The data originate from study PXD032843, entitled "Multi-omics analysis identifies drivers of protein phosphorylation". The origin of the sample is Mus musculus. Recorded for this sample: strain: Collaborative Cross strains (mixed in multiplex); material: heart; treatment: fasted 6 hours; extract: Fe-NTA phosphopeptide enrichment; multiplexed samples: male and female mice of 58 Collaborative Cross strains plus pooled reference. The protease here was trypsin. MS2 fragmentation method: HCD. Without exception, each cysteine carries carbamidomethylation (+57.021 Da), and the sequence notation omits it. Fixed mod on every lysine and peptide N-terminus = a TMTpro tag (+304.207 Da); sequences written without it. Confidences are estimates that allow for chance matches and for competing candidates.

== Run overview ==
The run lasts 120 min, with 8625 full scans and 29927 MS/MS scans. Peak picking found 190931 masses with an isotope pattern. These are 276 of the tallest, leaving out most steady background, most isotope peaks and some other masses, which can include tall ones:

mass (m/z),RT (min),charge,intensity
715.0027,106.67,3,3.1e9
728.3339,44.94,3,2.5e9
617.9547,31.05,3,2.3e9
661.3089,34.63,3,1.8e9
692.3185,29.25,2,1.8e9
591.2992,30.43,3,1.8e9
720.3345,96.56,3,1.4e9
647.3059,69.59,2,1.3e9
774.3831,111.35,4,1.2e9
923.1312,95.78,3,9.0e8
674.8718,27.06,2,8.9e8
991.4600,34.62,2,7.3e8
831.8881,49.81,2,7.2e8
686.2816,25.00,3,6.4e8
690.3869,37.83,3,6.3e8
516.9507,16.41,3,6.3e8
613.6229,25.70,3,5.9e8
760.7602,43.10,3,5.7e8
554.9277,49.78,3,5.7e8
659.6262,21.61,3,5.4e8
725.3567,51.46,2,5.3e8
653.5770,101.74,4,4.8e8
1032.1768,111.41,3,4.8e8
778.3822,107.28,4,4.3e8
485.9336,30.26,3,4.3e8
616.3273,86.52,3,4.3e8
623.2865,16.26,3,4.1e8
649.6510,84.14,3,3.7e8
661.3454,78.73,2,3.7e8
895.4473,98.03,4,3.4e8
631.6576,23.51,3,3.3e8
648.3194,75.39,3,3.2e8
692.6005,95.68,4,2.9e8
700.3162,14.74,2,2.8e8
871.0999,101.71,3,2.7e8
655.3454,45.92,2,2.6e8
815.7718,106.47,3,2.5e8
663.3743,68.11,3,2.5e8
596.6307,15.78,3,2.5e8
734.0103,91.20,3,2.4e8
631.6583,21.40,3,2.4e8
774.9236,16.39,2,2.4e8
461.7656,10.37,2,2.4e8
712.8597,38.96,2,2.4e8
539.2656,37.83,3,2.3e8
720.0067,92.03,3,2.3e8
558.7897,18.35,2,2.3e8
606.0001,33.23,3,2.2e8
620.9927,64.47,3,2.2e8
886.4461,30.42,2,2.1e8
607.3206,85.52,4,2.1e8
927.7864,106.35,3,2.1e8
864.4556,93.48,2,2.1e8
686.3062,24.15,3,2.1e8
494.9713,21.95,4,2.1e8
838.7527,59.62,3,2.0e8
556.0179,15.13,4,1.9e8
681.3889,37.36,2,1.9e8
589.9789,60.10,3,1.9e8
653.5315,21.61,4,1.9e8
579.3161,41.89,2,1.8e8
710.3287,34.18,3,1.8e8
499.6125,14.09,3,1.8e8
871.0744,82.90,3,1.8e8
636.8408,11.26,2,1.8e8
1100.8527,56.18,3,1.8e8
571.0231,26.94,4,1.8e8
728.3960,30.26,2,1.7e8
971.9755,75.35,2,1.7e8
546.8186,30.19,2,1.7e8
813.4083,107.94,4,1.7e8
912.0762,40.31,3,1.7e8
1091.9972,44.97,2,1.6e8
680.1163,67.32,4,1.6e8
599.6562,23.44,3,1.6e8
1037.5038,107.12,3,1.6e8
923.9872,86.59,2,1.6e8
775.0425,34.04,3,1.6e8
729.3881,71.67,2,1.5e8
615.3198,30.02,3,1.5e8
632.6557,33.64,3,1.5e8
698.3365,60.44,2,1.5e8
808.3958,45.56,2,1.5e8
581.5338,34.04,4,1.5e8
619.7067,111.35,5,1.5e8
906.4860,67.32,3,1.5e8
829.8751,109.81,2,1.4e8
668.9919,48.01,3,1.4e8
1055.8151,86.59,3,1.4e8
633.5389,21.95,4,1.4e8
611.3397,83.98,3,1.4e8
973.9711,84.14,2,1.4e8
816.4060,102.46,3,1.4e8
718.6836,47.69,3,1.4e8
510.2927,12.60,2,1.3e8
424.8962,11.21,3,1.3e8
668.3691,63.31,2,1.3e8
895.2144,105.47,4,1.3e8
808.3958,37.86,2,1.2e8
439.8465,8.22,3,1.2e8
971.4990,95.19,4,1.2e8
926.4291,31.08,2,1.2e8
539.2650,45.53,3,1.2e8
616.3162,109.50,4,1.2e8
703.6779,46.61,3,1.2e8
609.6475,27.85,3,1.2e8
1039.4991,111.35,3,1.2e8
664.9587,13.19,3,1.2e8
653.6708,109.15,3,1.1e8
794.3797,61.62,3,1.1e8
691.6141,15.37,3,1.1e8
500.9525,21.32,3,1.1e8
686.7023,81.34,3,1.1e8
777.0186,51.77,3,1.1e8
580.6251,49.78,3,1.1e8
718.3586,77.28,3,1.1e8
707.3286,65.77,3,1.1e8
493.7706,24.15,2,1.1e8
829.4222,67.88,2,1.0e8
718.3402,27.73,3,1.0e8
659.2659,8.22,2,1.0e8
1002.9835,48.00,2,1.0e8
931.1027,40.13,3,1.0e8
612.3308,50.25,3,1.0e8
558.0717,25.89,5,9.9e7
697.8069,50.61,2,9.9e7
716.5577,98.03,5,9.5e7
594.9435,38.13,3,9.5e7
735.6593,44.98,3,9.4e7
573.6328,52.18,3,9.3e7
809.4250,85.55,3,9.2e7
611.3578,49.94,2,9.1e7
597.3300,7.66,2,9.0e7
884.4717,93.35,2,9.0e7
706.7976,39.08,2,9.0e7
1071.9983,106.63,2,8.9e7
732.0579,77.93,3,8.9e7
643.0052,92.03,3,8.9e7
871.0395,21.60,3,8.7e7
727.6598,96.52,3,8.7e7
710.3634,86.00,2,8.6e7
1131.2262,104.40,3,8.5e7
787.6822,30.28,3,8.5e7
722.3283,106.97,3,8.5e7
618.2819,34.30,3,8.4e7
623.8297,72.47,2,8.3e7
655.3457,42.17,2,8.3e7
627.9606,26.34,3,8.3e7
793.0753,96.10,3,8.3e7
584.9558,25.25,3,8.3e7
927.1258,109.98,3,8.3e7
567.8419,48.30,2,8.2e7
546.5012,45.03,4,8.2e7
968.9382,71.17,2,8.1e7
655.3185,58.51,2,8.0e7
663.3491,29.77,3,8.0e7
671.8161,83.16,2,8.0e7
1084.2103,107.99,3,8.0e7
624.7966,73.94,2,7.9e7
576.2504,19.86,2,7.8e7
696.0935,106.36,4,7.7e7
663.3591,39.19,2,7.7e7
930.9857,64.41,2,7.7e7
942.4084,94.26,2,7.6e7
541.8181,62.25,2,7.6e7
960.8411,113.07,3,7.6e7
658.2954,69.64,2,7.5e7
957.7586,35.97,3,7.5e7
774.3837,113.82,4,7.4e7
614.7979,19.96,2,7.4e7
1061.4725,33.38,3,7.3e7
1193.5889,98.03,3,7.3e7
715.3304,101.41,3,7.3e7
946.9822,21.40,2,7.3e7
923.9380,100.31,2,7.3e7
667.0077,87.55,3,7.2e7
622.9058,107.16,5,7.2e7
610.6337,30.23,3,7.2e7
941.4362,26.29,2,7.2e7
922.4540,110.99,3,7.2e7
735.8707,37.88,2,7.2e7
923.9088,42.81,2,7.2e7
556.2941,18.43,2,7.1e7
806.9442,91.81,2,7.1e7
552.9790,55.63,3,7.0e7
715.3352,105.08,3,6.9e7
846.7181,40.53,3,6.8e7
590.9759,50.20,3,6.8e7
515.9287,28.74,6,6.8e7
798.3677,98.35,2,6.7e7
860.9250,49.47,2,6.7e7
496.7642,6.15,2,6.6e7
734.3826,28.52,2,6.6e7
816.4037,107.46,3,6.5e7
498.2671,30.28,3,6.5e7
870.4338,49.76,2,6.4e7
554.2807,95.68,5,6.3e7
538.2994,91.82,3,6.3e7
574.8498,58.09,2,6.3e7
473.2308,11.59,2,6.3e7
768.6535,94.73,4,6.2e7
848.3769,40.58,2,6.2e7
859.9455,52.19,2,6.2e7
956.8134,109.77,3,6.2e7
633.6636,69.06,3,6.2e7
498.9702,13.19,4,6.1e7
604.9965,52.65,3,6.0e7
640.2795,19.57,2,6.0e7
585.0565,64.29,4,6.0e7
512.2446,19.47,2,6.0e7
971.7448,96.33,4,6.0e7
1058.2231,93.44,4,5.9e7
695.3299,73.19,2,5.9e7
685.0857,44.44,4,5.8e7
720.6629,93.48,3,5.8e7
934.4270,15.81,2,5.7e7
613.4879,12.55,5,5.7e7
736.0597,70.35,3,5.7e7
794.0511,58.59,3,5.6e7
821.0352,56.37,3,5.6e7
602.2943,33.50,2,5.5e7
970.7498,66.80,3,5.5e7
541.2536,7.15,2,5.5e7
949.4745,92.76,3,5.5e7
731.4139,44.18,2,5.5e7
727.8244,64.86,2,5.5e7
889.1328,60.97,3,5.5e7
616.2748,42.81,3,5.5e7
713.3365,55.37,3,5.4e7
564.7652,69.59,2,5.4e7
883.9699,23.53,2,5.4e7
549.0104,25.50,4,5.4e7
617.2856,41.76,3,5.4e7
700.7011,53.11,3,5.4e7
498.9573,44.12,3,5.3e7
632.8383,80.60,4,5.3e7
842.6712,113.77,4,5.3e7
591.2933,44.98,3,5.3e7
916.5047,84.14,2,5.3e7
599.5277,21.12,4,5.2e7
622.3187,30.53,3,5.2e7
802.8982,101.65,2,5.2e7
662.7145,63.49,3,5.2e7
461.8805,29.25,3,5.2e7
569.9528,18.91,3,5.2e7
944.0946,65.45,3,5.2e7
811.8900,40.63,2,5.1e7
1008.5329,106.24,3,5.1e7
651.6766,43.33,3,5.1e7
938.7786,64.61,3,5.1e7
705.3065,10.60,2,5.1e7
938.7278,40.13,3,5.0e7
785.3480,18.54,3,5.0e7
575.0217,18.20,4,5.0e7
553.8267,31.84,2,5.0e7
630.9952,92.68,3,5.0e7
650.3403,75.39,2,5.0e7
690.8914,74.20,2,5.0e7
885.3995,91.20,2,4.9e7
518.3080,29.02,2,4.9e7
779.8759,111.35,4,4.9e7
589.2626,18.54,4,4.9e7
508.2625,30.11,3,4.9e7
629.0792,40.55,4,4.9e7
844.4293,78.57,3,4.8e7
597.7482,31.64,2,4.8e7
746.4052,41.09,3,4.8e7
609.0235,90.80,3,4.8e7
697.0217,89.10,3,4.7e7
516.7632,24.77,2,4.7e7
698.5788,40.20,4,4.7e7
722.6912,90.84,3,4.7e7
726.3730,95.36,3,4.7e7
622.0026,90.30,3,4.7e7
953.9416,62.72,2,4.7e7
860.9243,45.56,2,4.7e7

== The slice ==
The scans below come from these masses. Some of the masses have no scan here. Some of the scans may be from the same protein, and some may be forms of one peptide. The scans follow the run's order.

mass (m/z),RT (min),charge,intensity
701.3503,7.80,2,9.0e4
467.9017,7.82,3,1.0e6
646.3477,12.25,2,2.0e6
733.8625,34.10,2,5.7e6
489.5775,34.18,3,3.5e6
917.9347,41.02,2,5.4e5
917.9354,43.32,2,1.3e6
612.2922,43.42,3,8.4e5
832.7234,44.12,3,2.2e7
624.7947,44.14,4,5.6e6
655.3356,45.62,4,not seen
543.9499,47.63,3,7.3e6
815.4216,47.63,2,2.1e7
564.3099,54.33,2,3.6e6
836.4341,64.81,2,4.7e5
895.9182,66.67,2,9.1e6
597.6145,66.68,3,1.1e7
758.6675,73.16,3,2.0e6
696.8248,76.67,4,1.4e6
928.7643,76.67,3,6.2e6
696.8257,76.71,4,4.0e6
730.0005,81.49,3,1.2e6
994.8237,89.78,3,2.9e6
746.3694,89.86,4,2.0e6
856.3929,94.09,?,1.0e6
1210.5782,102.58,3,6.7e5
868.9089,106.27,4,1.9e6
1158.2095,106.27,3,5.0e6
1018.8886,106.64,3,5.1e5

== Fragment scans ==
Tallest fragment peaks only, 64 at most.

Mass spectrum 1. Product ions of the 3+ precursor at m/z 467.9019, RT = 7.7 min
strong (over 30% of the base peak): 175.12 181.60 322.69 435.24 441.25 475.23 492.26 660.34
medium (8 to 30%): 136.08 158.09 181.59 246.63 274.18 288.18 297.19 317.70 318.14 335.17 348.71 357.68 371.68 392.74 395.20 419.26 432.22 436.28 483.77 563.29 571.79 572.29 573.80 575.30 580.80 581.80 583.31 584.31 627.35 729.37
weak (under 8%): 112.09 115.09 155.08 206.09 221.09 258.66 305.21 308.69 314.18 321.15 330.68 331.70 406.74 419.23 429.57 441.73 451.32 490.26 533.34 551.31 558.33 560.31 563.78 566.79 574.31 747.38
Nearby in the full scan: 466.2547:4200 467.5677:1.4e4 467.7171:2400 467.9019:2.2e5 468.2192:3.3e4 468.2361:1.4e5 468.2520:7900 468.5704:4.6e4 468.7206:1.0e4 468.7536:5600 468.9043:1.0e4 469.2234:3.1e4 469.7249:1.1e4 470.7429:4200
Proposed sequence: NRS[+79.9663]PAPGYR
How sure: 0.99
Lower-ranked matches: none close
What each peak is: [(112.09, "imm. R-NH3"), (136.08, "imm. Y"), (155.08, "internal-PG"), (158.09, "y1-NH3"), (175.12, "y1"), (221.09, "internal-GY"), (246.63, "y4(2+)"), (288.18, "b2(2+)"), (305.21, "whole tag"), (318.14, "internal-PGY"), (321.15, "y2-NH3"), (322.69, "b3-H3PO4(2+)"), (330.68, "y6(2+)"), (371.68, "b3(2+)"), (395.20, "y3"), (406.74, "b5-H3PO4(2+)"), (419.26, "b1"), (435.24, "parent-H3PO4(3+)"), (475.23, "y4-NH3"), (483.77, "b7-H3PO4(2+)"), (492.26, "y4"), (558.33, "b2-NH3"), (563.29, "y5"), (660.34, "y6"), (729.37, "y7-H3PO4")]

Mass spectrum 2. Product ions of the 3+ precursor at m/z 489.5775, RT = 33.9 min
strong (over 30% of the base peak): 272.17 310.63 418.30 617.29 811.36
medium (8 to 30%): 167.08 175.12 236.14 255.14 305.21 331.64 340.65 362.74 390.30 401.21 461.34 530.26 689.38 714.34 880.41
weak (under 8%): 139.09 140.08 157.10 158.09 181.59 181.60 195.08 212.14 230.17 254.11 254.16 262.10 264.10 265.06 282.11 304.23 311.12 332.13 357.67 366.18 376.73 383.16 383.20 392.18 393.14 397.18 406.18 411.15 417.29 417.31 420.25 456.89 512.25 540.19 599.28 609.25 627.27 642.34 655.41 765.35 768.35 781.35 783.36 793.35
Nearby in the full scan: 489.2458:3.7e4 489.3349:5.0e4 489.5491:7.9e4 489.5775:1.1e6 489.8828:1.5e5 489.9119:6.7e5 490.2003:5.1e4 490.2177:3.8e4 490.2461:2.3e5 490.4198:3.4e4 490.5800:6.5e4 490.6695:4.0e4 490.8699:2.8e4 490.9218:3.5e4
Proposed sequence: LAPS[+79.9663]PSEEPR
How sure: 0.99
Lower-ranked matches: none close
What each peak is: [(158.09, "y1-NH3"), (175.12, "y1"), (254.16, "y2-H2O"), (255.14, "y2-NH3"), (265.06, "internal-PS[+79.9663]"), (272.17, "y2"), (305.21, "whole tag"), (357.67, "y6(2+)"), (383.20, "y3-H2O"), (390.30, "a1"), (392.18, "y7-H3PO4(2+)"), (401.21, "y3"), (418.30, "b1"), (461.34, "a2"), (512.25, "y4-H2O"), (530.26, "y4"), (599.28, "y5-H2O"), (617.29, "y5"), (655.41, "b4-H3PO4"), (714.34, "y6"), (783.36, "y7-H3PO4"), (880.41, "y8-H3PO4")]

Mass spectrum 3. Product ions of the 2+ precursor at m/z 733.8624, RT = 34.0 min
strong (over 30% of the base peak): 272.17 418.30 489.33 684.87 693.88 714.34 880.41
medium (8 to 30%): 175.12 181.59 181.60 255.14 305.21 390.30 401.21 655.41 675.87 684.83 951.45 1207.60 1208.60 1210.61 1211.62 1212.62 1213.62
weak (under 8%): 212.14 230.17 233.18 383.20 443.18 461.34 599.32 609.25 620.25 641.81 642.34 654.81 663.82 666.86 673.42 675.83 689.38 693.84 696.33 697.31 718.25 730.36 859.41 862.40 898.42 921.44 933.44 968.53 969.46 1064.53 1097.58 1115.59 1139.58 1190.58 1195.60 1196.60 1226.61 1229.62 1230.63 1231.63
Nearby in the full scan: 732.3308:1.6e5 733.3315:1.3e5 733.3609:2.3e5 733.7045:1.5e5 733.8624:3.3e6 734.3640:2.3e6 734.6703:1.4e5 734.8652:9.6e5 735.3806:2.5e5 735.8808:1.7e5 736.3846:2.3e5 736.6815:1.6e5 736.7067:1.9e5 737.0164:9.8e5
The same neutral mass as scan 2, at another charge and at about the same time. Shared peaks include scan 2's b1, y1, y2, y3 and y6.
Proposed sequence: LAPS[+79.9663]PSEEPR
How sure: 0.98
Lower-ranked matches: none close
What each peak is: [(175.12, "y1"), (255.14, "y2-NH3"), (272.17, "y2"), (305.21, "whole tag"), (383.20, "y3-H2O"), (390.30, "a1"), (401.21, "y3"), (418.30, "b1"), (443.18, "internal-PSEE"), (461.34, "a2"), (489.33, "b2"), (655.41, "b4-H3PO4"), (684.87, "parent-H3PO4(2+)"), (696.33, "y6-H2O"), (697.31, "y6-NH3"), (714.34, "y6"), (880.41, "y8-H3PO4"), (951.45, "y9-H3PO4"), (968.53, "b7-H3PO4"), (1097.58, "b8-H3PO4")]

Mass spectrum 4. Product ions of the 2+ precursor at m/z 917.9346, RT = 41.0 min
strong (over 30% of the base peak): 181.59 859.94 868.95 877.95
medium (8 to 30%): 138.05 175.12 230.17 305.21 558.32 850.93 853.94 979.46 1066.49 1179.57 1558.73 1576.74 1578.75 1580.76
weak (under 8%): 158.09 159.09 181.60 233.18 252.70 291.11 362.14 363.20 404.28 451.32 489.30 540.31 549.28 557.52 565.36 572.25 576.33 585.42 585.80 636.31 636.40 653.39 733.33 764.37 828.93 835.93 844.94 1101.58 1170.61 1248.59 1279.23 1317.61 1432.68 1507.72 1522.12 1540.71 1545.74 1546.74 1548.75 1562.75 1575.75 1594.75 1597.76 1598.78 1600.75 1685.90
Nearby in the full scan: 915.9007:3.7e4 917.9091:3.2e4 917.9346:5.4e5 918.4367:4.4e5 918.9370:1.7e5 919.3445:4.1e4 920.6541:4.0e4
Proposed sequence: PSS[+79.9663]LSSQQSWSTR
How sure: 0.98
Lower-ranked matches: none close
What each peak is: [(158.09, "y1-NH3"), (159.09, "imm. W"), (175.12, "y1"), (305.21, "whole tag"), (363.20, "y3"), (489.30, "b2"), (549.28, "y4"), (558.32, "b3-H3PO4"), (636.31, "y5"), (764.37, "y6"), (868.95, "parent-H3PO4(2+)"), (979.46, "y8"), (1066.49, "y9"), (1101.58, "b8-H3PO4"), (1179.57, "y10"), (1248.59, "y11-H3PO4")]

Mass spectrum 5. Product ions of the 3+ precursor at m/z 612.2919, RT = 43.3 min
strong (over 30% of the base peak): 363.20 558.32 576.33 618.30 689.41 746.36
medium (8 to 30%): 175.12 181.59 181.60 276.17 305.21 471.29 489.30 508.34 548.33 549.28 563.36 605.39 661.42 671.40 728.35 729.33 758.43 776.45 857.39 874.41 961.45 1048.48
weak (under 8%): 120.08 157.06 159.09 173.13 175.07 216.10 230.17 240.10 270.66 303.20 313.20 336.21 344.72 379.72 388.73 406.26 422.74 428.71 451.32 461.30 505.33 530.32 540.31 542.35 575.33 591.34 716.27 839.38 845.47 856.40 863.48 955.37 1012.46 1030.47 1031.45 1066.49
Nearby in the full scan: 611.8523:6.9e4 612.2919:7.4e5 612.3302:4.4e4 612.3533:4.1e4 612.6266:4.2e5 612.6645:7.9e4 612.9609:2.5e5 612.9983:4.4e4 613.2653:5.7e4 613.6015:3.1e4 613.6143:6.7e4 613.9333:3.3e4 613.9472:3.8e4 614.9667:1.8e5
The same neutral mass as scan 4, in a different charge state, but 2 min later. A modification may sit on another residue here, which would move the fragments between the two sites. Recurring here: that scan's b2, y1, y3 and y4.
Proposed sequence: PSSLSSQQS[+79.9663]WSTR
How sure: 0.99
Lower-ranked matches: none close
What each peak is: [(157.06, "internal-SS-H2O"), (159.09, "imm. W"), (175.07, "internal-SS"), (175.12, "y1"), (216.10, "internal-SQ"), (276.17, "y2"), (305.21, "whole tag"), (363.20, "y3"), (461.30, "a2"), (471.29, "b2-H2O"), (489.30, "b2"), (548.33, "a3"), (549.28, "y4"), (558.32, "b3-H2O"), (576.33, "b3"), (618.30, "y5-H3PO4"), (661.42, "a4"), (671.40, "b4-H2O"), (689.41, "b4"), (716.27, "y5"), (746.36, "y6-H3PO4"), (758.43, "b5-H2O"), (776.45, "b5"), (845.47, "b6-H2O"), (863.48, "b6"), (874.41, "y7-H3PO4"), (955.37, "y7-NH3"), (961.45, "y8-H3PO4"), (1048.48, "y9-H3PO4")]

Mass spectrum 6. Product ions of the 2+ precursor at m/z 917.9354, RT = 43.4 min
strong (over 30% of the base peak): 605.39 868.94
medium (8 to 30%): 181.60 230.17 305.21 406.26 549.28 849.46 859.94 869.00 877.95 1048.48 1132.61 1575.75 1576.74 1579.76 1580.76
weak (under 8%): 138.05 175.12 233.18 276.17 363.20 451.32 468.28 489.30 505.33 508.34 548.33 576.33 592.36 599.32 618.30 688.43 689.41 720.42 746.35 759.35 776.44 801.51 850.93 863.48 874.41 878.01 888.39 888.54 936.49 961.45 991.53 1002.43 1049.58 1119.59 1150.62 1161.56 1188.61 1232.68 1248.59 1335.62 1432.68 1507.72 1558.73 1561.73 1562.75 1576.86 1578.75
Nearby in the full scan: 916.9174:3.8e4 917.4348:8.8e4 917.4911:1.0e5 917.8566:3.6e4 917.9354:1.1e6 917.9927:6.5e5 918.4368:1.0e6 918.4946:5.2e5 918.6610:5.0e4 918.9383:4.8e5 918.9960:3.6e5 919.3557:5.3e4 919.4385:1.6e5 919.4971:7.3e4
Same precursor as scan 4, but 2 min later. A modification may sit on another residue here, which would move the fragments between the two sites. The peaks in common include scan 4's b2, y1, y3 and y4.
Proposed sequence: PSSLSSQQS[+79.9663]WSTR
How sure: 0.99
Lower-ranked matches: none close
What each peak is: [(175.12, "y1"), (276.17, "y2"), (305.21, "whole tag"), (363.20, "y3"), (489.30, "b2"), (548.33, "a3"), (549.28, "y4"), (576.33, "b3"), (618.30, "y5-H3PO4"), (689.41, "b4"), (746.35, "y6-H3PO4"), (776.44, "b5"), (863.48, "b6"), (868.94, "parent-H3PO4(2+)"), (874.41, "y7-H3PO4"), (961.45, "y8-H3PO4"), (991.53, "b7"), (1048.48, "y9-H3PO4"), (1119.59, "b8"), (1161.56, "y10-H3PO4"), (1188.61, "b9-H3PO4"), (1248.59, "y11-H3PO4"), (1335.62, "y12-H3PO4")]

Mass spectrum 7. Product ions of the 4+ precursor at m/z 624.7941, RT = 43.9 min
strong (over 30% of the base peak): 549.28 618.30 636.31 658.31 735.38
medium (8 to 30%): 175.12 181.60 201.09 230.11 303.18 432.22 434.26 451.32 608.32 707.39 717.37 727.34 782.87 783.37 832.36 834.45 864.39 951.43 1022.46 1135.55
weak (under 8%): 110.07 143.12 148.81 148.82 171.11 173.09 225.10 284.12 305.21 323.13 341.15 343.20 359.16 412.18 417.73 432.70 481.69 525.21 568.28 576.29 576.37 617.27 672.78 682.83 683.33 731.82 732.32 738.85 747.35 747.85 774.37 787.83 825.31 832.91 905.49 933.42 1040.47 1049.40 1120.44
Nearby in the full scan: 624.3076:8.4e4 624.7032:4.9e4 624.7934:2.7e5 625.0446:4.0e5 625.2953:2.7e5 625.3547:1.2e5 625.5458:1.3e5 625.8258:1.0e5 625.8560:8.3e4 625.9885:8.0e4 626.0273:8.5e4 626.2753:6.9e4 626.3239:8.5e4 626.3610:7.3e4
Proposed sequence: EDSVVAETQLASHS[+79.9663]PEEQR
How sure: 0.99
Lower-ranked matches: none close
What each peak is: [(110.07, "imm. H"), (143.12, "internal-VA-CO"), (171.11, "internal-VA"), (173.09, "internal-AE-CO"), (175.12, "y1"), (201.09, "internal-AE"), (225.10, "internal-SH"), (230.11, "internal-TQ"), (303.18, "y2"), (305.21, "whole tag"), (341.15, "internal-ETQ-H2O"), (343.20, "internal-TQL"), (359.16, "internal-ETQ"), (432.22, "y3"), (432.70, "y7-H3PO4(2+)"), (434.26, "b1"), (481.69, "y7(2+)"), (525.21, "y8(2+)"), (549.28, "b2"), (568.28, "y10-H3PO4(2+)"), (608.32, "a3"), (617.27, "y10(2+)"), (618.30, "b3-H2O"), (636.31, "b3"), (658.31, "y5"), (672.78, "y11-NH3(2+)"), (682.83, "y12-H3PO4(2+)"), (683.33, "y12-H3PO4(2+) 13C"), (707.39, "a4"), (717.37, "b4-H2O"), (727.34, "y6-H3PO4"), (731.82, "y12(2+)"), (732.32, "y12(2+) 13C"), (735.38, "b4"), (747.35, "y13-H3PO4(2+)"), (747.85, "y13-H3PO4(2+) 13C"), (782.87, "y14-H3PO4(2+)"), (783.37, "y14-H3PO4(2+) 13C"), (825.31, "y6"), (834.45, "b5"), (864.39, "y7-H3PO4"), (905.49, "b6"), (951.43, "y8-H3PO4"), (1022.46, "y9-H3PO4"), (1049.40, "y8"), (1120.44, "y9"), (1135.55, "y10-H3PO4")]

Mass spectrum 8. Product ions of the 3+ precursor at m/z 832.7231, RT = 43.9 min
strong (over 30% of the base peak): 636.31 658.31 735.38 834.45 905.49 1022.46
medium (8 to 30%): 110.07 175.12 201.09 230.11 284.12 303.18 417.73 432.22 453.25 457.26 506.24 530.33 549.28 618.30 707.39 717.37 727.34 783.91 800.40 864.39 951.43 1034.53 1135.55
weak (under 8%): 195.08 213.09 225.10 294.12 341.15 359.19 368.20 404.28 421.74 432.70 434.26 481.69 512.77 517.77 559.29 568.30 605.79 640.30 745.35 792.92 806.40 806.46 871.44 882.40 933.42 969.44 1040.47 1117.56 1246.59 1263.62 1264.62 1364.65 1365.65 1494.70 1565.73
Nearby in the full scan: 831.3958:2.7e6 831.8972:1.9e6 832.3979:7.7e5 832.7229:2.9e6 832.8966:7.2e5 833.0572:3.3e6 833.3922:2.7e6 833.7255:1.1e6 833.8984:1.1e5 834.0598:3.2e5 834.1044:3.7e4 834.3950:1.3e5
The same neutral mass as scan 7, in a different charge state and at about the same time. Shared peaks include that scan's b4, b5, b6, y1, y2, y3, y5 and y7(2+).
Proposed sequence: EDSVVAETQLASHS[+79.9663]PEEQR
How sure: 0.99
Lower-ranked matches: none close
What each peak is: [(110.07, "imm. H"), (175.12, "y1"), (201.09, "internal-AE"), (225.10, "internal-SH"), (230.11, "internal-TQ"), (303.18, "y2"), (432.22, "y3"), (432.70, "y7-H3PO4(2+)"), (434.26, "b1"), (481.69, "y7(2+)"), (549.28, "b2"), (618.30, "b3-H2O"), (636.31, "b3"), (640.30, "y5-H2O"), (658.31, "y5"), (707.39, "a4"), (717.37, "b4-H2O"), (727.34, "y6-H3PO4"), (735.38, "b4"), (806.46, "a5"), (834.45, "b5"), (864.39, "y7-H3PO4"), (905.49, "b6"), (951.43, "y8-H3PO4"), (1022.46, "y9-H3PO4"), (1034.53, "b7"), (1117.56, "b8-H2O"), (1135.55, "y10-H3PO4"), (1364.65, "y12-H3PO4"), (1365.65, "y12-H3PO4 13C")]

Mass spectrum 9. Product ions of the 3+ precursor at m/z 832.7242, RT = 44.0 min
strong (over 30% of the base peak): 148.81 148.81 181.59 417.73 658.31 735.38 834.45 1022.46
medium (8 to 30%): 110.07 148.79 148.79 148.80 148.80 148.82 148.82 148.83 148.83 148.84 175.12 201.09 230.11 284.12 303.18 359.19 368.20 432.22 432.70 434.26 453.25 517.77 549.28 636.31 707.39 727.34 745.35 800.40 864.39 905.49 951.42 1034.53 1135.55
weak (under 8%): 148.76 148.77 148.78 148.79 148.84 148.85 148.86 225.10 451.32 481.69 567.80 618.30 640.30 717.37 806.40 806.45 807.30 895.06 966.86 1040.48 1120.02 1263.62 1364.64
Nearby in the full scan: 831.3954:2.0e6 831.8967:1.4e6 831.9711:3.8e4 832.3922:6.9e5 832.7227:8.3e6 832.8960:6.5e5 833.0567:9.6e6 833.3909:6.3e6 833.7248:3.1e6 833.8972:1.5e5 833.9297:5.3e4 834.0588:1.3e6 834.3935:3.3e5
Same precursor as scan 8 and at about the same time. Recurring here: scan 8's b5, b6, b7, y1, y2, y3, y5 and y7(2+).
Proposed sequence: EDSVVAETQLASHS[+79.9663]PEEQR
How sure: 0.99
Lower-ranked matches: none close
What each peak is: [(110.07, "imm. H"), (175.12, "y1"), (201.09, "internal-AE"), (225.10, "internal-SH"), (230.11, "internal-TQ"), (303.18, "y2"), (432.22, "y3"), (432.70, "y7-H3PO4(2+)"), (434.26, "b1"), (481.69, "y7(2+)"), (549.28, "b2"), (618.30, "b3-H2O"), (636.31, "b3"), (640.30, "y5-H2O"), (658.31, "y5"), (707.39, "a4"), (717.37, "b4-H2O"), (727.34, "y6-H3PO4"), (735.38, "b4"), (806.45, "a5"), (807.30, "y6-H2O"), (834.45, "b5"), (864.39, "y7-H3PO4"), (905.49, "b6"), (951.42, "y8-H3PO4"), (1022.46, "y9-H3PO4"), (1034.53, "b7"), (1135.55, "y10-H3PO4"), (1364.64, "y12-H3PO4")]

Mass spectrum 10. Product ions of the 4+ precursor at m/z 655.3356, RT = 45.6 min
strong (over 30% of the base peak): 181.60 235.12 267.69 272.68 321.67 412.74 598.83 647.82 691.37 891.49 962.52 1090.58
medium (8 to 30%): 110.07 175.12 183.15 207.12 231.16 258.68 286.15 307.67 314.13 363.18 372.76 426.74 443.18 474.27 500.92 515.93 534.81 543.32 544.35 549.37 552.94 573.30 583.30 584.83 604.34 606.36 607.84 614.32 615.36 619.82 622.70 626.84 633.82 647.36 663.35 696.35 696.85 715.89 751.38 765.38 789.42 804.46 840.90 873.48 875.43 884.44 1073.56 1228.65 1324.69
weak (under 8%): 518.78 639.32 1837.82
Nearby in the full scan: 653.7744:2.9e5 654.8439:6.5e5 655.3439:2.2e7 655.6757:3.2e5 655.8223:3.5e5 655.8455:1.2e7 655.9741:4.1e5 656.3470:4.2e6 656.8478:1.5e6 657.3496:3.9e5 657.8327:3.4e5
Proposed sequence: RT[+79.9663]PLPSEEPHQASLSSTLQR
How sure: 0.99
Lower-ranked matches: none close
What each peak is: [(110.07, "imm. H"), (175.12, "y1"), (207.12, "internal-PH-CO"), (231.16, "b1(2+)"), (235.12, "internal-PH"), (272.68, "b2-H3PO4(2+)"), (286.15, "y2-NH3"), (314.13, "internal-PSE"), (321.67, "b2(2+)"), (363.18, "internal-PHQ"), (426.74, "b4(2+)"), (443.18, "internal-PSEE"), (518.78, "b6(2+)"), (544.35, "b2-H3PO4"), (552.94, "b11(3+)"), (583.30, "b7(2+)"), (598.83, "b8-H3PO4(2+)"), (604.34, "y5"), (614.32, "y11(2+)"), (647.36, "b9-H3PO4(2+)"), (647.82, "b8(2+)"), (691.37, "y6"), (696.35, "b9(2+)"), (696.85, "b9(2+) 13C"), (715.89, "b10-H3PO4(2+)"), (804.46, "y7"), (873.48, "y8-H2O"), (875.43, "y16-NH3(2+)"), (891.49, "y8"), (962.52, "y9"), (1073.56, "y10-NH3"), (1090.58, "y10"), (1324.69, "y12")]

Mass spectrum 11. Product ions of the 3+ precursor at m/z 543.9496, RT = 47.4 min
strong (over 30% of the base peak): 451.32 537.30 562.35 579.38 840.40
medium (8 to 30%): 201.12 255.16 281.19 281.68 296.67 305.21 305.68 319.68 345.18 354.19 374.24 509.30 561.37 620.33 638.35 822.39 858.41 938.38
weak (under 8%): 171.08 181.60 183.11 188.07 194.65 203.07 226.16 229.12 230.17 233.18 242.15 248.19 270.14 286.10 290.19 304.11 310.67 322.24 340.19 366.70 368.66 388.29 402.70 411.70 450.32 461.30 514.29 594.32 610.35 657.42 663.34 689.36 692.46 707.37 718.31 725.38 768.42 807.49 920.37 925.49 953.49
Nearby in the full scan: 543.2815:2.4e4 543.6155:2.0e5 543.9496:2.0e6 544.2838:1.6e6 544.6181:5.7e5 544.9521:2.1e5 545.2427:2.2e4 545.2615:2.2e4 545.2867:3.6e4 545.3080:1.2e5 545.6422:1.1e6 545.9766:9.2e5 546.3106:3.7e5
Proposed sequence: S[+79.9663]YTSDLQK
How sure: 0.99
Lower-ranked matches: none close
What each peak is: [(201.12, "internal-DL-CO"), (203.07, "internal-SD"), (226.16, "y1(2+)"), (229.12, "internal-DL"), (242.15, "internal-LQ"), (281.68, "y2-NH3(2+)"), (286.10, "internal-TSD-H2O"), (290.19, "y2(2+)"), (304.11, "internal-TSD"), (305.21, "whole tag"), (451.32, "y1"), (537.30, "b2-H3PO4"), (561.37, "y2-H2O"), (562.35, "y2-NH3"), (579.38, "y2"), (638.35, "b3-H3PO4"), (692.46, "y3"), (718.31, "b3-H2O"), (725.38, "b4-H3PO4"), (807.49, "y4"), (840.40, "b5-H3PO4"), (920.37, "b5-H2O"), (938.38, "b5"), (953.49, "b6-H3PO4")]

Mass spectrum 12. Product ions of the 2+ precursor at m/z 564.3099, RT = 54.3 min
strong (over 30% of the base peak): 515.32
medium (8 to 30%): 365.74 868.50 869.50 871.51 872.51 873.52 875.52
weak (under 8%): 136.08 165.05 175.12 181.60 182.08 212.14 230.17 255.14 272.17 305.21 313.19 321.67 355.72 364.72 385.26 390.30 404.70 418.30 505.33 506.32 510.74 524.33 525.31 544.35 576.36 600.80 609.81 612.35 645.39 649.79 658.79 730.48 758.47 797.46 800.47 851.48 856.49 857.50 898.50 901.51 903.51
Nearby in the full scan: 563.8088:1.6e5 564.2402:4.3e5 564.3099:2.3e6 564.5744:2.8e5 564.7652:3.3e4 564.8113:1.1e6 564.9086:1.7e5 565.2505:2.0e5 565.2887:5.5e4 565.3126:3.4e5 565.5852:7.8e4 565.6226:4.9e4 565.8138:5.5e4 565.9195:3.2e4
Proposed sequence: ISAS[+79.9663]LPR
How sure: 0.99
Lower-ranked matches: none close
What each peak is: [(175.12, "y1"), (255.14, "y2-NH3"), (272.17, "y2"), (305.21, "whole tag"), (385.26, "y3"), (390.30, "a1"), (418.30, "b1"), (505.33, "b2"), (515.32, "parent-H3PO4(2+)"), (525.31, "y5-H3PO4"), (576.36, "b3"), (612.35, "y6-H3PO4"), (645.39, "b4-H3PO4"), (758.47, "b5-H3PO4")]

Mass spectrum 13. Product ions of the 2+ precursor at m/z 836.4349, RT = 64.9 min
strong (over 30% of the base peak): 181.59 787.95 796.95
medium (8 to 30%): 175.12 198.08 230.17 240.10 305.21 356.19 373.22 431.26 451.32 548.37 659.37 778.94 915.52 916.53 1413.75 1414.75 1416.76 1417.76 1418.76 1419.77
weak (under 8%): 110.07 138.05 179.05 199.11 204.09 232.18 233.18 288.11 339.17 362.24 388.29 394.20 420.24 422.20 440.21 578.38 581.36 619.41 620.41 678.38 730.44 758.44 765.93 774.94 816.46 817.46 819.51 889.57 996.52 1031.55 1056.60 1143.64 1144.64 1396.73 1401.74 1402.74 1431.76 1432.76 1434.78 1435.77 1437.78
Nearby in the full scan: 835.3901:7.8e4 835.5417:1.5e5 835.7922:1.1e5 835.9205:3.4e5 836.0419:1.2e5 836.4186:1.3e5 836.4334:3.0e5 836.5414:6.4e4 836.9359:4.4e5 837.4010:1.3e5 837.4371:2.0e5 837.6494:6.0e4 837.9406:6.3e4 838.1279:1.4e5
Proposed sequence: GS[+79.9663]LDVTLTQPTR
How sure: 0.90
Lower-ranked matches: none close
What each peak is: [(175.12, "y1"), (305.21, "whole tag"), (356.19, "y3-NH3"), (362.24, "b1"), (373.22, "y3"), (431.26, "b2-H3PO4"), (659.37, "b4-H3PO4"), (758.44, "b5-H3PO4"), (816.46, "y7"), (817.46, "y7 13C"), (915.52, "y8"), (1143.64, "y10")]

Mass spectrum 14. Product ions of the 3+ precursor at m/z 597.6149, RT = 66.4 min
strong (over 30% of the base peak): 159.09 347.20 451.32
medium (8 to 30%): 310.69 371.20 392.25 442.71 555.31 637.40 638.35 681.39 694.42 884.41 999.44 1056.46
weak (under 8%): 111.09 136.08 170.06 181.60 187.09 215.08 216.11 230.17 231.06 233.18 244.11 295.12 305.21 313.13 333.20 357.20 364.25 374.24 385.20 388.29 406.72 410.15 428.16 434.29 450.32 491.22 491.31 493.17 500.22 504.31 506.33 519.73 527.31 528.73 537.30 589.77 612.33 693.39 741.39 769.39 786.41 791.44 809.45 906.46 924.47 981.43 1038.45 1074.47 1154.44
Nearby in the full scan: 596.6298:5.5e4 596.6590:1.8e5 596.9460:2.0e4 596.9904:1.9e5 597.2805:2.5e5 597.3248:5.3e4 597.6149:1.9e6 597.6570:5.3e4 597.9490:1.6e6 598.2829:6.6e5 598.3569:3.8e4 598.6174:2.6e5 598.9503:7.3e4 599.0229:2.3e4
Proposed sequence: SYT[+79.9663]MDDGWK
How sure: 0.99
Lower-ranked matches: none close
What each peak is: [(136.08, "imm. Y"), (159.09, "imm. W"), (216.11, "internal-GW-CO"), (231.06, "internal-DD"), (244.11, "internal-GW"), (305.21, "whole tag"), (310.69, "y2-NH3(2+)"), (364.25, "a1"), (392.25, "b1"), (434.29, "y1-NH3"), (451.32, "y1"), (527.31, "a2"), (537.30, "b2-H2O"), (555.31, "b2"), (637.40, "y2"), (638.35, "b3-H3PO4"), (694.42, "y3"), (769.39, "b4-H3PO4"), (791.44, "y4-H2O"), (809.45, "y4"), (884.41, "b5-H3PO4"), (906.46, "y5-H2O"), (924.47, "y5"), (999.44, "b6-H3PO4"), (1056.46, "b7-H3PO4"), (1154.44, "b7")]

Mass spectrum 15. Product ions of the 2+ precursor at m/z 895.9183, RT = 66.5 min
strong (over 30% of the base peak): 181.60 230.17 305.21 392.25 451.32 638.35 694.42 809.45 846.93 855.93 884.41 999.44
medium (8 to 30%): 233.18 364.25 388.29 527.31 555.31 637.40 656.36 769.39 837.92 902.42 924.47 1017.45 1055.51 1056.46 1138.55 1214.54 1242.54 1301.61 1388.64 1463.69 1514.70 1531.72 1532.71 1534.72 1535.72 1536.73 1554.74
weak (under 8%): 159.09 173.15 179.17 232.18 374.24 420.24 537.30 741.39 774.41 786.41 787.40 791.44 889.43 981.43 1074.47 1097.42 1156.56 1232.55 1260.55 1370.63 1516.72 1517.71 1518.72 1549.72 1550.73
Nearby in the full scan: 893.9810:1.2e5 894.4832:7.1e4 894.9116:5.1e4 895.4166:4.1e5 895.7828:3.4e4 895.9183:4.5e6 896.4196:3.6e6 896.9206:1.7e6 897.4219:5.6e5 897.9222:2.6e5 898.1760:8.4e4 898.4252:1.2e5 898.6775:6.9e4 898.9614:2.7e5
The same neutral mass as scan 14, at another charge and at about the same time. The peaks in common include scan 14's b1, b2, y1, y2, y3, y4 and y5.
Proposed sequence: SYT[+79.9663]MDDGWK
How sure: 0.99
Lower-ranked matches: none close
What each peak is: [(159.09, "imm. W"), (305.21, "whole tag"), (364.25, "a1"), (392.25, "b1"), (451.32, "y1"), (527.31, "a2"), (537.30, "b2-H2O"), (555.31, "b2"), (637.40, "y2"), (638.35, "b3-H3PO4"), (694.42, "y3"), (769.39, "b4-H3PO4"), (791.44, "y4-H2O"), (809.45, "y4"), (846.93, "parent-H3PO4(2+)"), (884.41, "b5-H3PO4"), (924.47, "y5"), (999.44, "b6-H3PO4"), (1055.51, "y6"), (1056.46, "b7-H3PO4"), (1097.42, "b6"), (1138.55, "y7-H3PO4"), (1242.54, "b8-H3PO4"), (1301.61, "y8-H3PO4")]

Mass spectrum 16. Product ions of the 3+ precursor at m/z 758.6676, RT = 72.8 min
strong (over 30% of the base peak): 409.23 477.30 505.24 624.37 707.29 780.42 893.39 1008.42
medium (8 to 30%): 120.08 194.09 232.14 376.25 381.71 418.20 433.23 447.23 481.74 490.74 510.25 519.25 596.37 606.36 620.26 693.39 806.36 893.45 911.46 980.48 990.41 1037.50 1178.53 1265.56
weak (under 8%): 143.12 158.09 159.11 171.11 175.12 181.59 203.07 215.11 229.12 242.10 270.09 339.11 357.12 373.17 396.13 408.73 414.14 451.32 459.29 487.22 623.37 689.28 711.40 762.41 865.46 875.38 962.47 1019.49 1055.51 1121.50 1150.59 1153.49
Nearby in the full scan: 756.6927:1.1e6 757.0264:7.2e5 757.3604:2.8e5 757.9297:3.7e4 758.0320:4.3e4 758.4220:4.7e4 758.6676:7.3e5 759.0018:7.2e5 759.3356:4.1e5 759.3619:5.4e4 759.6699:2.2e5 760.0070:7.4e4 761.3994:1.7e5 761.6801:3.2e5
Proposed sequence: ATFSS[+79.9663]MSGLDSVSDSGEGR
How sure: 0.95
Lower-ranked matches: none close
What each peak is: [(120.08, "imm. F"), (143.12, "internal-GL-CO"), (158.09, "y1-NH3"), (171.11, "internal-GL"), (175.12, "y1"), (203.07, "internal-DS"), (215.11, "y2-NH3"), (229.12, "internal-LD"), (232.14, "y2"), (373.17, "internal-SGLD"), (376.25, "b1"), (418.20, "y4"), (459.29, "b2-H2O"), (477.30, "b2"), (487.22, "y5-H2O"), (505.24, "y5"), (596.37, "a3"), (606.36, "b3-H2O"), (620.26, "y6"), (624.37, "b3"), (689.28, "y7-H2O"), (693.39, "b4-H2O"), (707.29, "y7"), (711.40, "b4"), (780.42, "b5-H3PO4"), (806.36, "y8"), (875.38, "y9-H2O"), (893.39, "y9"), (911.46, "b6-H3PO4"), (990.41, "y10-H2O"), (1008.42, "y10"), (1055.51, "b8-H3PO4"), (1121.50, "y11"), (1153.49, "b8"), (1178.53, "y12"), (1265.56, "y13")]

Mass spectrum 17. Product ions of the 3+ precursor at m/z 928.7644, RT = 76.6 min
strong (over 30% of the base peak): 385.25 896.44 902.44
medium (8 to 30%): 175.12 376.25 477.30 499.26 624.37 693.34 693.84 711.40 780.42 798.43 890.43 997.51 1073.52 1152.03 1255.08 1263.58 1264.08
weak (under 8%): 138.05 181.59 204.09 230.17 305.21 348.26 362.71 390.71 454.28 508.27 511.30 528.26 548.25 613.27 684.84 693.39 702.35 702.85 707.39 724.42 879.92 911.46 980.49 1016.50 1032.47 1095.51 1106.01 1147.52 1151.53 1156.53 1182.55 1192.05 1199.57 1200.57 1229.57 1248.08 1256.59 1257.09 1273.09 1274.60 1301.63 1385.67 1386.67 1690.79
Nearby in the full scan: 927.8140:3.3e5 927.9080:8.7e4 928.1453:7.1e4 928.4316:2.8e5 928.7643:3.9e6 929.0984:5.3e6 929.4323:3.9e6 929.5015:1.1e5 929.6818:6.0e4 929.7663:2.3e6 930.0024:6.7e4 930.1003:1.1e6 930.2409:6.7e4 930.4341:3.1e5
Compared with scan 16, the neutral mass is about 510.29 Da heavier. Recurring here: that scan's b1, b2, b3, b4 and y1.
Proposed sequence: ATFSSMSGLDSVSDSGEGRGS[+79.9663]PLR
How sure: 0.99
Lower-ranked matches: none close
What each peak is: [(175.12, "y1"), (305.21, "whole tag"), (348.26, "a1"), (362.71, "y7-H3PO4(2+)"), (376.25, "b1"), (385.25, "y3"), (454.28, "y4-H3PO4"), (477.30, "b2"), (499.26, "y10-H3PO4(2+)"), (511.30, "y5-H3PO4"), (548.25, "y10(2+)"), (624.37, "b3"), (693.34, "y14-H3PO4(2+)"), (693.39, "b4-H2O"), (693.84, "y14-H3PO4(2+) 13C"), (711.40, "b4"), (724.42, "y7-H3PO4"), (780.42, "b5-H2O"), (798.43, "b5"), (911.46, "b6-H2O"), (997.51, "y10-H3PO4"), (1016.50, "b7"), (1073.52, "b8"), (1151.53, "b21-H3PO4(2+)"), (1199.57, "y12-H3PO4"), (1200.57, "y12-H3PO4 13C"), (1256.59, "b23-H3PO4(2+)"), (1257.09, "b23-H3PO4(2+) 13C"), (1301.63, "b10"), (1385.67, "y14-H3PO4"), (1386.67, "y14-H3PO4 13C")]

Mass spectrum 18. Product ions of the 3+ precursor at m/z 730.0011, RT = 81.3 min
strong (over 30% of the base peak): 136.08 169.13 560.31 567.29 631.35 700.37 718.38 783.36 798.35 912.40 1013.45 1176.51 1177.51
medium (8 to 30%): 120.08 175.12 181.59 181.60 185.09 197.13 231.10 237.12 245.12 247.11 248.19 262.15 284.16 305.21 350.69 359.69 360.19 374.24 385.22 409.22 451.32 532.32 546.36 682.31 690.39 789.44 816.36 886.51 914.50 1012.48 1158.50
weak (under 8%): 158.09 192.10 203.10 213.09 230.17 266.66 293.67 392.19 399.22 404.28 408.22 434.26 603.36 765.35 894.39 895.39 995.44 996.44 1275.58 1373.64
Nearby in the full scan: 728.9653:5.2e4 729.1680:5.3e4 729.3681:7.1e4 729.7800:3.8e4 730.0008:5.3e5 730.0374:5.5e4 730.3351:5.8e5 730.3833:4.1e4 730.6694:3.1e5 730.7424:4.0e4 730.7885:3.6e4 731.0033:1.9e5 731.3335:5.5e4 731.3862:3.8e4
Proposed sequence: S[+79.9663]WASPVYTETDGTFSR
How sure: 0.99
Lower-ranked matches: none close
What each peak is: [(120.08, "imm. F"), (136.08, "imm. Y"), (158.09, "y1-NH3"), (169.13, "internal-PV-CO"), (175.12, "y1"), (185.09, "internal-SP"), (197.13, "internal-PV"), (203.10, "internal-TE-CO"), (213.09, "internal-TE-H2O"), (231.10, "internal-TE"), (245.12, "y2-NH3"), (262.15, "y2"), (284.16, "internal-SPV"), (305.21, "whole tag"), (360.19, "internal-PVY"), (409.22, "y3"), (560.31, "b2-H3PO4"), (567.29, "y5"), (631.35, "b3-H3PO4"), (682.31, "y6"), (718.38, "b4-H3PO4"), (765.35, "y7-H2O"), (783.36, "y7"), (798.35, "b4-H2O"), (816.36, "b4"), (894.39, "y8-H2O"), (912.40, "y8"), (914.50, "b6-H3PO4"), (995.44, "y9-H2O"), (996.44, "y9-H2O 13C"), (1012.48, "b6"), (1013.45, "y9"), (1158.50, "y10-H2O"), (1176.51, "y10"), (1177.51, "y10 13C"), (1275.58, "y11")]

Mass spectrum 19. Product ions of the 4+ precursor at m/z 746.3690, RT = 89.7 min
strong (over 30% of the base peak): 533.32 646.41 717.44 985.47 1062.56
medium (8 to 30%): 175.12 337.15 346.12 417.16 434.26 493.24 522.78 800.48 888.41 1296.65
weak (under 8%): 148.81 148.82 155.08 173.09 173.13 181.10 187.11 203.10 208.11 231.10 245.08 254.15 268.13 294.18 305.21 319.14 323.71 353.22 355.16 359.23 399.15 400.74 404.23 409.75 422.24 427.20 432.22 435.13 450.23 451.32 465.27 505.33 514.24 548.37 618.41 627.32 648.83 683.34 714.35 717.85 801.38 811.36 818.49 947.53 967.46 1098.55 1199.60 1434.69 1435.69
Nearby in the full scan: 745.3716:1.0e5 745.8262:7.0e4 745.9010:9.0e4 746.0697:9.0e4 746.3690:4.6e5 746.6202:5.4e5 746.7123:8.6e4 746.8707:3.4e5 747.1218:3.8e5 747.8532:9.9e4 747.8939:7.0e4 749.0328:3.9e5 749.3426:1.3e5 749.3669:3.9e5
Proposed sequence: EVIATEDVASLSS[+79.9663]PTLPSSSLSHDR
How sure: 0.95
Lower-ranked matches: none close
What each peak is: [(155.08, "internal-AT-H2O"), (173.09, "internal-AT"), (175.12, "y1"), (203.10, "internal-TE-CO"), (231.10, "internal-TE"), (245.08, "internal-ED"), (305.21, "whole tag"), (346.12, "internal-TED"), (417.16, "internal-ATED"), (427.20, "y3"), (434.26, "b1"), (493.24, "y9(2+)"), (505.33, "a2"), (514.24, "y4"), (533.32, "b2"), (618.41, "a3"), (627.32, "y5"), (646.41, "b3"), (648.83, "y12(2+)"), (683.34, "y13-H3PO4(2+)"), (714.35, "y6"), (717.44, "b4"), (800.48, "b5-H2O"), (801.38, "y7"), (818.49, "b5"), (888.41, "y8"), (947.53, "b6"), (967.46, "y9-H2O"), (985.47, "y9"), (1062.56, "b7"), (1098.55, "y10"), (1199.60, "y11"), (1296.65, "y12")]

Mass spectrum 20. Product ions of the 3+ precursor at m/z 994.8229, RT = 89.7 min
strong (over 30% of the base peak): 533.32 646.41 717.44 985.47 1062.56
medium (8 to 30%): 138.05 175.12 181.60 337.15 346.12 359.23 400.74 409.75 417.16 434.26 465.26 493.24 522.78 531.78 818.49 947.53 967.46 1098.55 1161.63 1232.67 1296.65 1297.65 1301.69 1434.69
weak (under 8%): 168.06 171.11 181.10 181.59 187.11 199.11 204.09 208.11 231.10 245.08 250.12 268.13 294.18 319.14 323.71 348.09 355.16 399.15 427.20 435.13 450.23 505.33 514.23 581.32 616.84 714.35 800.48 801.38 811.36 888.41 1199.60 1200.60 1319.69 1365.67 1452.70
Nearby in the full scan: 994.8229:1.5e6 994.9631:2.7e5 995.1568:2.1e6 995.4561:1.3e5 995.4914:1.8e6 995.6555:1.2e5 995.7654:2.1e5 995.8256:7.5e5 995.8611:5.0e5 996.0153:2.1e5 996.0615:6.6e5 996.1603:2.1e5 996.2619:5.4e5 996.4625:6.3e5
Same neutral mass as scan 19, at another charge and at about the same time. Shared peaks include that scan's y6, y7, y8, y9, y9(2+), y10, y11 and y12.
Proposed sequence: EVIATEDVASLSS[+79.9663]PTLPSSSLSHDR
How sure: 0.90
Lower-ranked matches: EVIATEDVASLS[+79.9663]SPTLPSSSLSHDR (prob. 0.05)
What each peak is (best match): [(171.11, "internal-VA"), (175.12, "y1"), (181.10, "internal-PT-H2O"), (199.11, "internal-PT"), (231.10, "internal-TE"), (245.08, "internal-ED"), (346.12, "internal-TED"), (417.16, "internal-ATED"), (427.20, "y3"), (434.26, "b1"), (493.24, "y9(2+)"), (505.33, "a2"), (514.23, "y4"), (533.32, "b2"), (646.41, "b3"), (714.35, "y6"), (717.44, "b4"), (800.48, "b5-H2O"), (801.38, "y7"), (818.49, "b5"), (888.41, "y8"), (947.53, "b6"), (967.46, "y9-H2O"), (985.47, "y9"), (1062.56, "b7"), (1098.55, "y10"), (1161.63, "b8"), (1199.60, "y11"), (1200.60, "y11 13C"), (1232.67, "b9"), (1296.65, "y12"), (1297.65, "y12 13C"), (1301.69, "b10-H2O"), (1319.69, "b10"), (1365.67, "y13-H3PO4"), (1452.70, "y14-H3PO4")]

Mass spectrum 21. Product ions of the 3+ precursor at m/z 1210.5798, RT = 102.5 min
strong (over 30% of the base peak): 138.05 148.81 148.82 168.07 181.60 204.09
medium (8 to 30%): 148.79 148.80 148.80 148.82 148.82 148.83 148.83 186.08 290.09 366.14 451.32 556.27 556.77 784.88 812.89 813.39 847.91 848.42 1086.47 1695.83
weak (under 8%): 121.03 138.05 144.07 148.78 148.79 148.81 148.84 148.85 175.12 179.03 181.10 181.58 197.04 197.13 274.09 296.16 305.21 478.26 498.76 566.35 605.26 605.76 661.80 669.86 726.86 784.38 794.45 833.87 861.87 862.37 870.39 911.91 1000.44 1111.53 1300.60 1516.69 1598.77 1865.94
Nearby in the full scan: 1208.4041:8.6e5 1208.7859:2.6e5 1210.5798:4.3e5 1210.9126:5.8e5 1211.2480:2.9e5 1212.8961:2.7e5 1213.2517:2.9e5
Proposed sequence: RTYS[+79.9663]SDDILDDGVLPPTVTLSETSYQSER selected as M+1
How sure: 0.45
Lower-ranked matches: RTYSS[+79.9663]DDILDDGVLPPTVTLSETSYQSER selected as M+1 (prob. 0.30); RT[+79.9663]YSSDDILDDGVLPPTVTLSETSYQSER selected as M+1 (prob. 0.15)
What each peak is (best match): [(175.12, "y1"), (305.21, "whole tag"), (498.76, "b6-H3PO4(2+)"), (556.27, "b7-H3PO4(2+)"), (556.77, "b7-H3PO4(2+) 13C"), (605.26, "b7(2+)"), (605.76, "b7(2+) 13C"), (661.80, "b8(2+)"), (726.86, "b10-H3PO4(2+)"), (784.38, "b11-H3PO4(2+)"), (784.88, "b11-H3PO4(2+) 13C"), (794.45, "b4-H3PO4"), (812.89, "b12-H3PO4(2+)"), (813.39, "b12-H3PO4(2+) 13C"), (847.91, "y15(2+)"), (848.42, "y15(2+) 13C"), (861.87, "b12(2+)"), (862.37, "b12(2+) 13C"), (870.39, "y7"), (1086.47, "y9"), (1111.53, "b7-H3PO4"), (1300.60, "y11")]

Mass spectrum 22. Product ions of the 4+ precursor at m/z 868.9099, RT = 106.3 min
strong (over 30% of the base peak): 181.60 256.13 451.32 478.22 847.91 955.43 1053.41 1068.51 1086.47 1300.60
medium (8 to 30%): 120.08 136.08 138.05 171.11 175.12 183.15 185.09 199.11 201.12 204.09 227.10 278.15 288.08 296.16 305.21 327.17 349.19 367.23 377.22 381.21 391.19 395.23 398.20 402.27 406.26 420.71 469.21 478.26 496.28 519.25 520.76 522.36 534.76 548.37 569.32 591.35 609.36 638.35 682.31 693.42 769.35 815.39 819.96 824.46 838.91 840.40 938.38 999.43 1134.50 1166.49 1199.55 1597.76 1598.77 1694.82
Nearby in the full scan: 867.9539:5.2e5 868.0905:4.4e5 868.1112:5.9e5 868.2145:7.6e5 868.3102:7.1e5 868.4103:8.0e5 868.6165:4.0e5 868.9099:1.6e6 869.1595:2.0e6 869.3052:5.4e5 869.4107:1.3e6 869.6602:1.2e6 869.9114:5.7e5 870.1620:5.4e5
Proposed sequence: TYS[+79.9663]SDDILDDGVLPPTVTLSETSYQSER
How sure: 0.85
Lower-ranked matches: TYSS[+79.9663]DDILDDGVLPPTVTLSETSYQSER (prob. 0.15)
What each peak is (best match): [(136.08, "imm. Y"), (171.11, "internal-PT-CO"), (175.12, "y1"), (199.11, "internal-PT"), (201.12, "internal-TV"), (278.15, "internal-PPT-H2O"), (288.08, "internal-DDG"), (296.16, "internal-PPT"), (305.21, "whole tag"), (367.23, "internal-GVLP"), (391.19, "y3"), (395.23, "internal-PPTV"), (406.26, "b1"), (496.28, "internal-PPTVT"), (519.25, "y4"), (569.32, "b2"), (609.36, "internal-PPTVTL"), (638.35, "b3-H3PO4"), (682.31, "y5"), (769.35, "y6"), (838.91, "y15-H2O(2+)"), (840.40, "b5-H3PO4"), (847.91, "y15(2+)"), (938.38, "b5"), (955.43, "b6-H3PO4"), (999.43, "y8"), (1053.41, "b6"), (1068.51, "b7-H3PO4"), (1086.47, "y9"), (1166.49, "b7"), (1199.55, "y10"), (1300.60, "y11"), (1597.76, "y14"), (1598.77, "y14 13C"), (1694.82, "y15")]

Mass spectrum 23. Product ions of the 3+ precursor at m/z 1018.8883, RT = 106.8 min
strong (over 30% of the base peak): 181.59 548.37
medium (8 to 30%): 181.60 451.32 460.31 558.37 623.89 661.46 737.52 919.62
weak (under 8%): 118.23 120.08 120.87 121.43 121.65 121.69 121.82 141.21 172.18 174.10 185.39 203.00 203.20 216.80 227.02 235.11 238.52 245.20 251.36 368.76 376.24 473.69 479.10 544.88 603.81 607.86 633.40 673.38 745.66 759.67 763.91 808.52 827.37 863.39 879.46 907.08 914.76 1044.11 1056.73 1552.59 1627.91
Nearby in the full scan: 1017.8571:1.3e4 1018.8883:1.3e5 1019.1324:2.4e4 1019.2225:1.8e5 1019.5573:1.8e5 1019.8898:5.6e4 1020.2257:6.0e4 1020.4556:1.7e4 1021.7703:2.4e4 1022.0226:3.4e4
Proposed sequence: KLS[+79.9663]PVMPSPGSSFDQFLPK
How sure: 0.99
Lower-ranked matches: none close
What each peak is: [(120.08, "imm. F"), (451.32, "y1"), (460.31, "b3-H3PO4(2+)"), (548.37, "y2"), (558.37, "b5-H3PO4(2+)"), (623.89, "b6-H3PO4(2+)"), (661.46, "y3"), (737.52, "b1"), (763.91, "y11(2+)"), (808.52, "y4"), (919.62, "b3-H3PO4")]

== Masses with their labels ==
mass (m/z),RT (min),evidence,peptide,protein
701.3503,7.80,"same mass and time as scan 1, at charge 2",NRS[+79.9663]PAPGYR,Lmo7
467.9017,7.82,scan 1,NRS[+79.9663]PAPGYR,Lmo7
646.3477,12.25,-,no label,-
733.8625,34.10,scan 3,LAPS[+79.9663]PSEEPR,Lmo7
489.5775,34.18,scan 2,LAPS[+79.9663]PSEEPR,Lmo7
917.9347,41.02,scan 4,PSS[+79.9663]LSSQQSWSTR,Lmo7
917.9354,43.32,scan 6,PSSLSSQQS[+79.9663]WSTR,Lmo7
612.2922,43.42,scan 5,PSSLSSQQS[+79.9663]WSTR,Lmo7
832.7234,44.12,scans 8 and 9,EDSVVAETQLASHS[+79.9663]PEEQR,Lmo7
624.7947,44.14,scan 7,EDSVVAETQLASHS[+79.9663]PEEQR,Lmo7
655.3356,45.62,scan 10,RT[+79.9663]PLPSEEPHQASLSSTLQR,Lmo7
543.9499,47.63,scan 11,S[+79.9663]YTSDLQK,Lmo7
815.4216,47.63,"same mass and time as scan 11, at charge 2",S[+79.9663]YTSDLQK,Lmo7
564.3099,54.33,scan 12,ISAS[+79.9663]LPR,Lmo7
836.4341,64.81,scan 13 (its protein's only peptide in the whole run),GS[+79.9663]LDVTLTQPTR,Plekhh3 (rests on one peptide)
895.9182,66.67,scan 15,SYT[+79.9663]MDDGWK,Lmo7
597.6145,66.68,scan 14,SYT[+79.9663]MDDGWK,Lmo7
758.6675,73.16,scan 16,ATFSS[+79.9663]MSGLDSVSDSGEGR,Lmo7
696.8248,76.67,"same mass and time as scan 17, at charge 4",ATFSSMSGLDSVSDSGEGRGS[+79.9663]PLR,Lmo7
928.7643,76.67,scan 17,ATFSSMSGLDSVSDSGEGRGS[+79.9663]PLR,Lmo7
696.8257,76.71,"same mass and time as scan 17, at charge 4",ATFSSMSGLDSVSDSGEGRGS[+79.9663]PLR,Lmo7
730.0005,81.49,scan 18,S[+79.9663]WASPVYTETDGTFSR,a variant or close relative of Lmo7
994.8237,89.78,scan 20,EVIATEDVASLSS[+79.9663]PTLPSSSLSHDR (site uncertain),Lmo7
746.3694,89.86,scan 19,EVIATEDVASLSS[+79.9663]PTLPSSSLSHDR,Lmo7
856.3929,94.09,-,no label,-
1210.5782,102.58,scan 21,RTYS[+79.9663]SDDILDDGVLPPTVTLSETSYQSER selected as M+1 (site uncertain),Lmo7
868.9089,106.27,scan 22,TYS[+79.9663]SDDILDDGVLPPTVTLSETSYQSER (site uncertain),Lmo7
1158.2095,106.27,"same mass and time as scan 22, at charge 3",TYS[+79.9663]SDDILDDGVLPPTVTLSETSYQSER (site uncertain),Lmo7
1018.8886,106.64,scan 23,KLS[+79.9663]PVMPSPGSSFDQFLPK,Lmo7

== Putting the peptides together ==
- Scans 1, 2, 3, 4, 5, 6, 7, 8, 9, 10, 11, 12, 14, 15, 16, 17, 18, 19, 20, 21, 22 and 23: 15 peptides of LIM domain only 7 (Lmo7, A0AAQ4VMW3) or of its close relatives.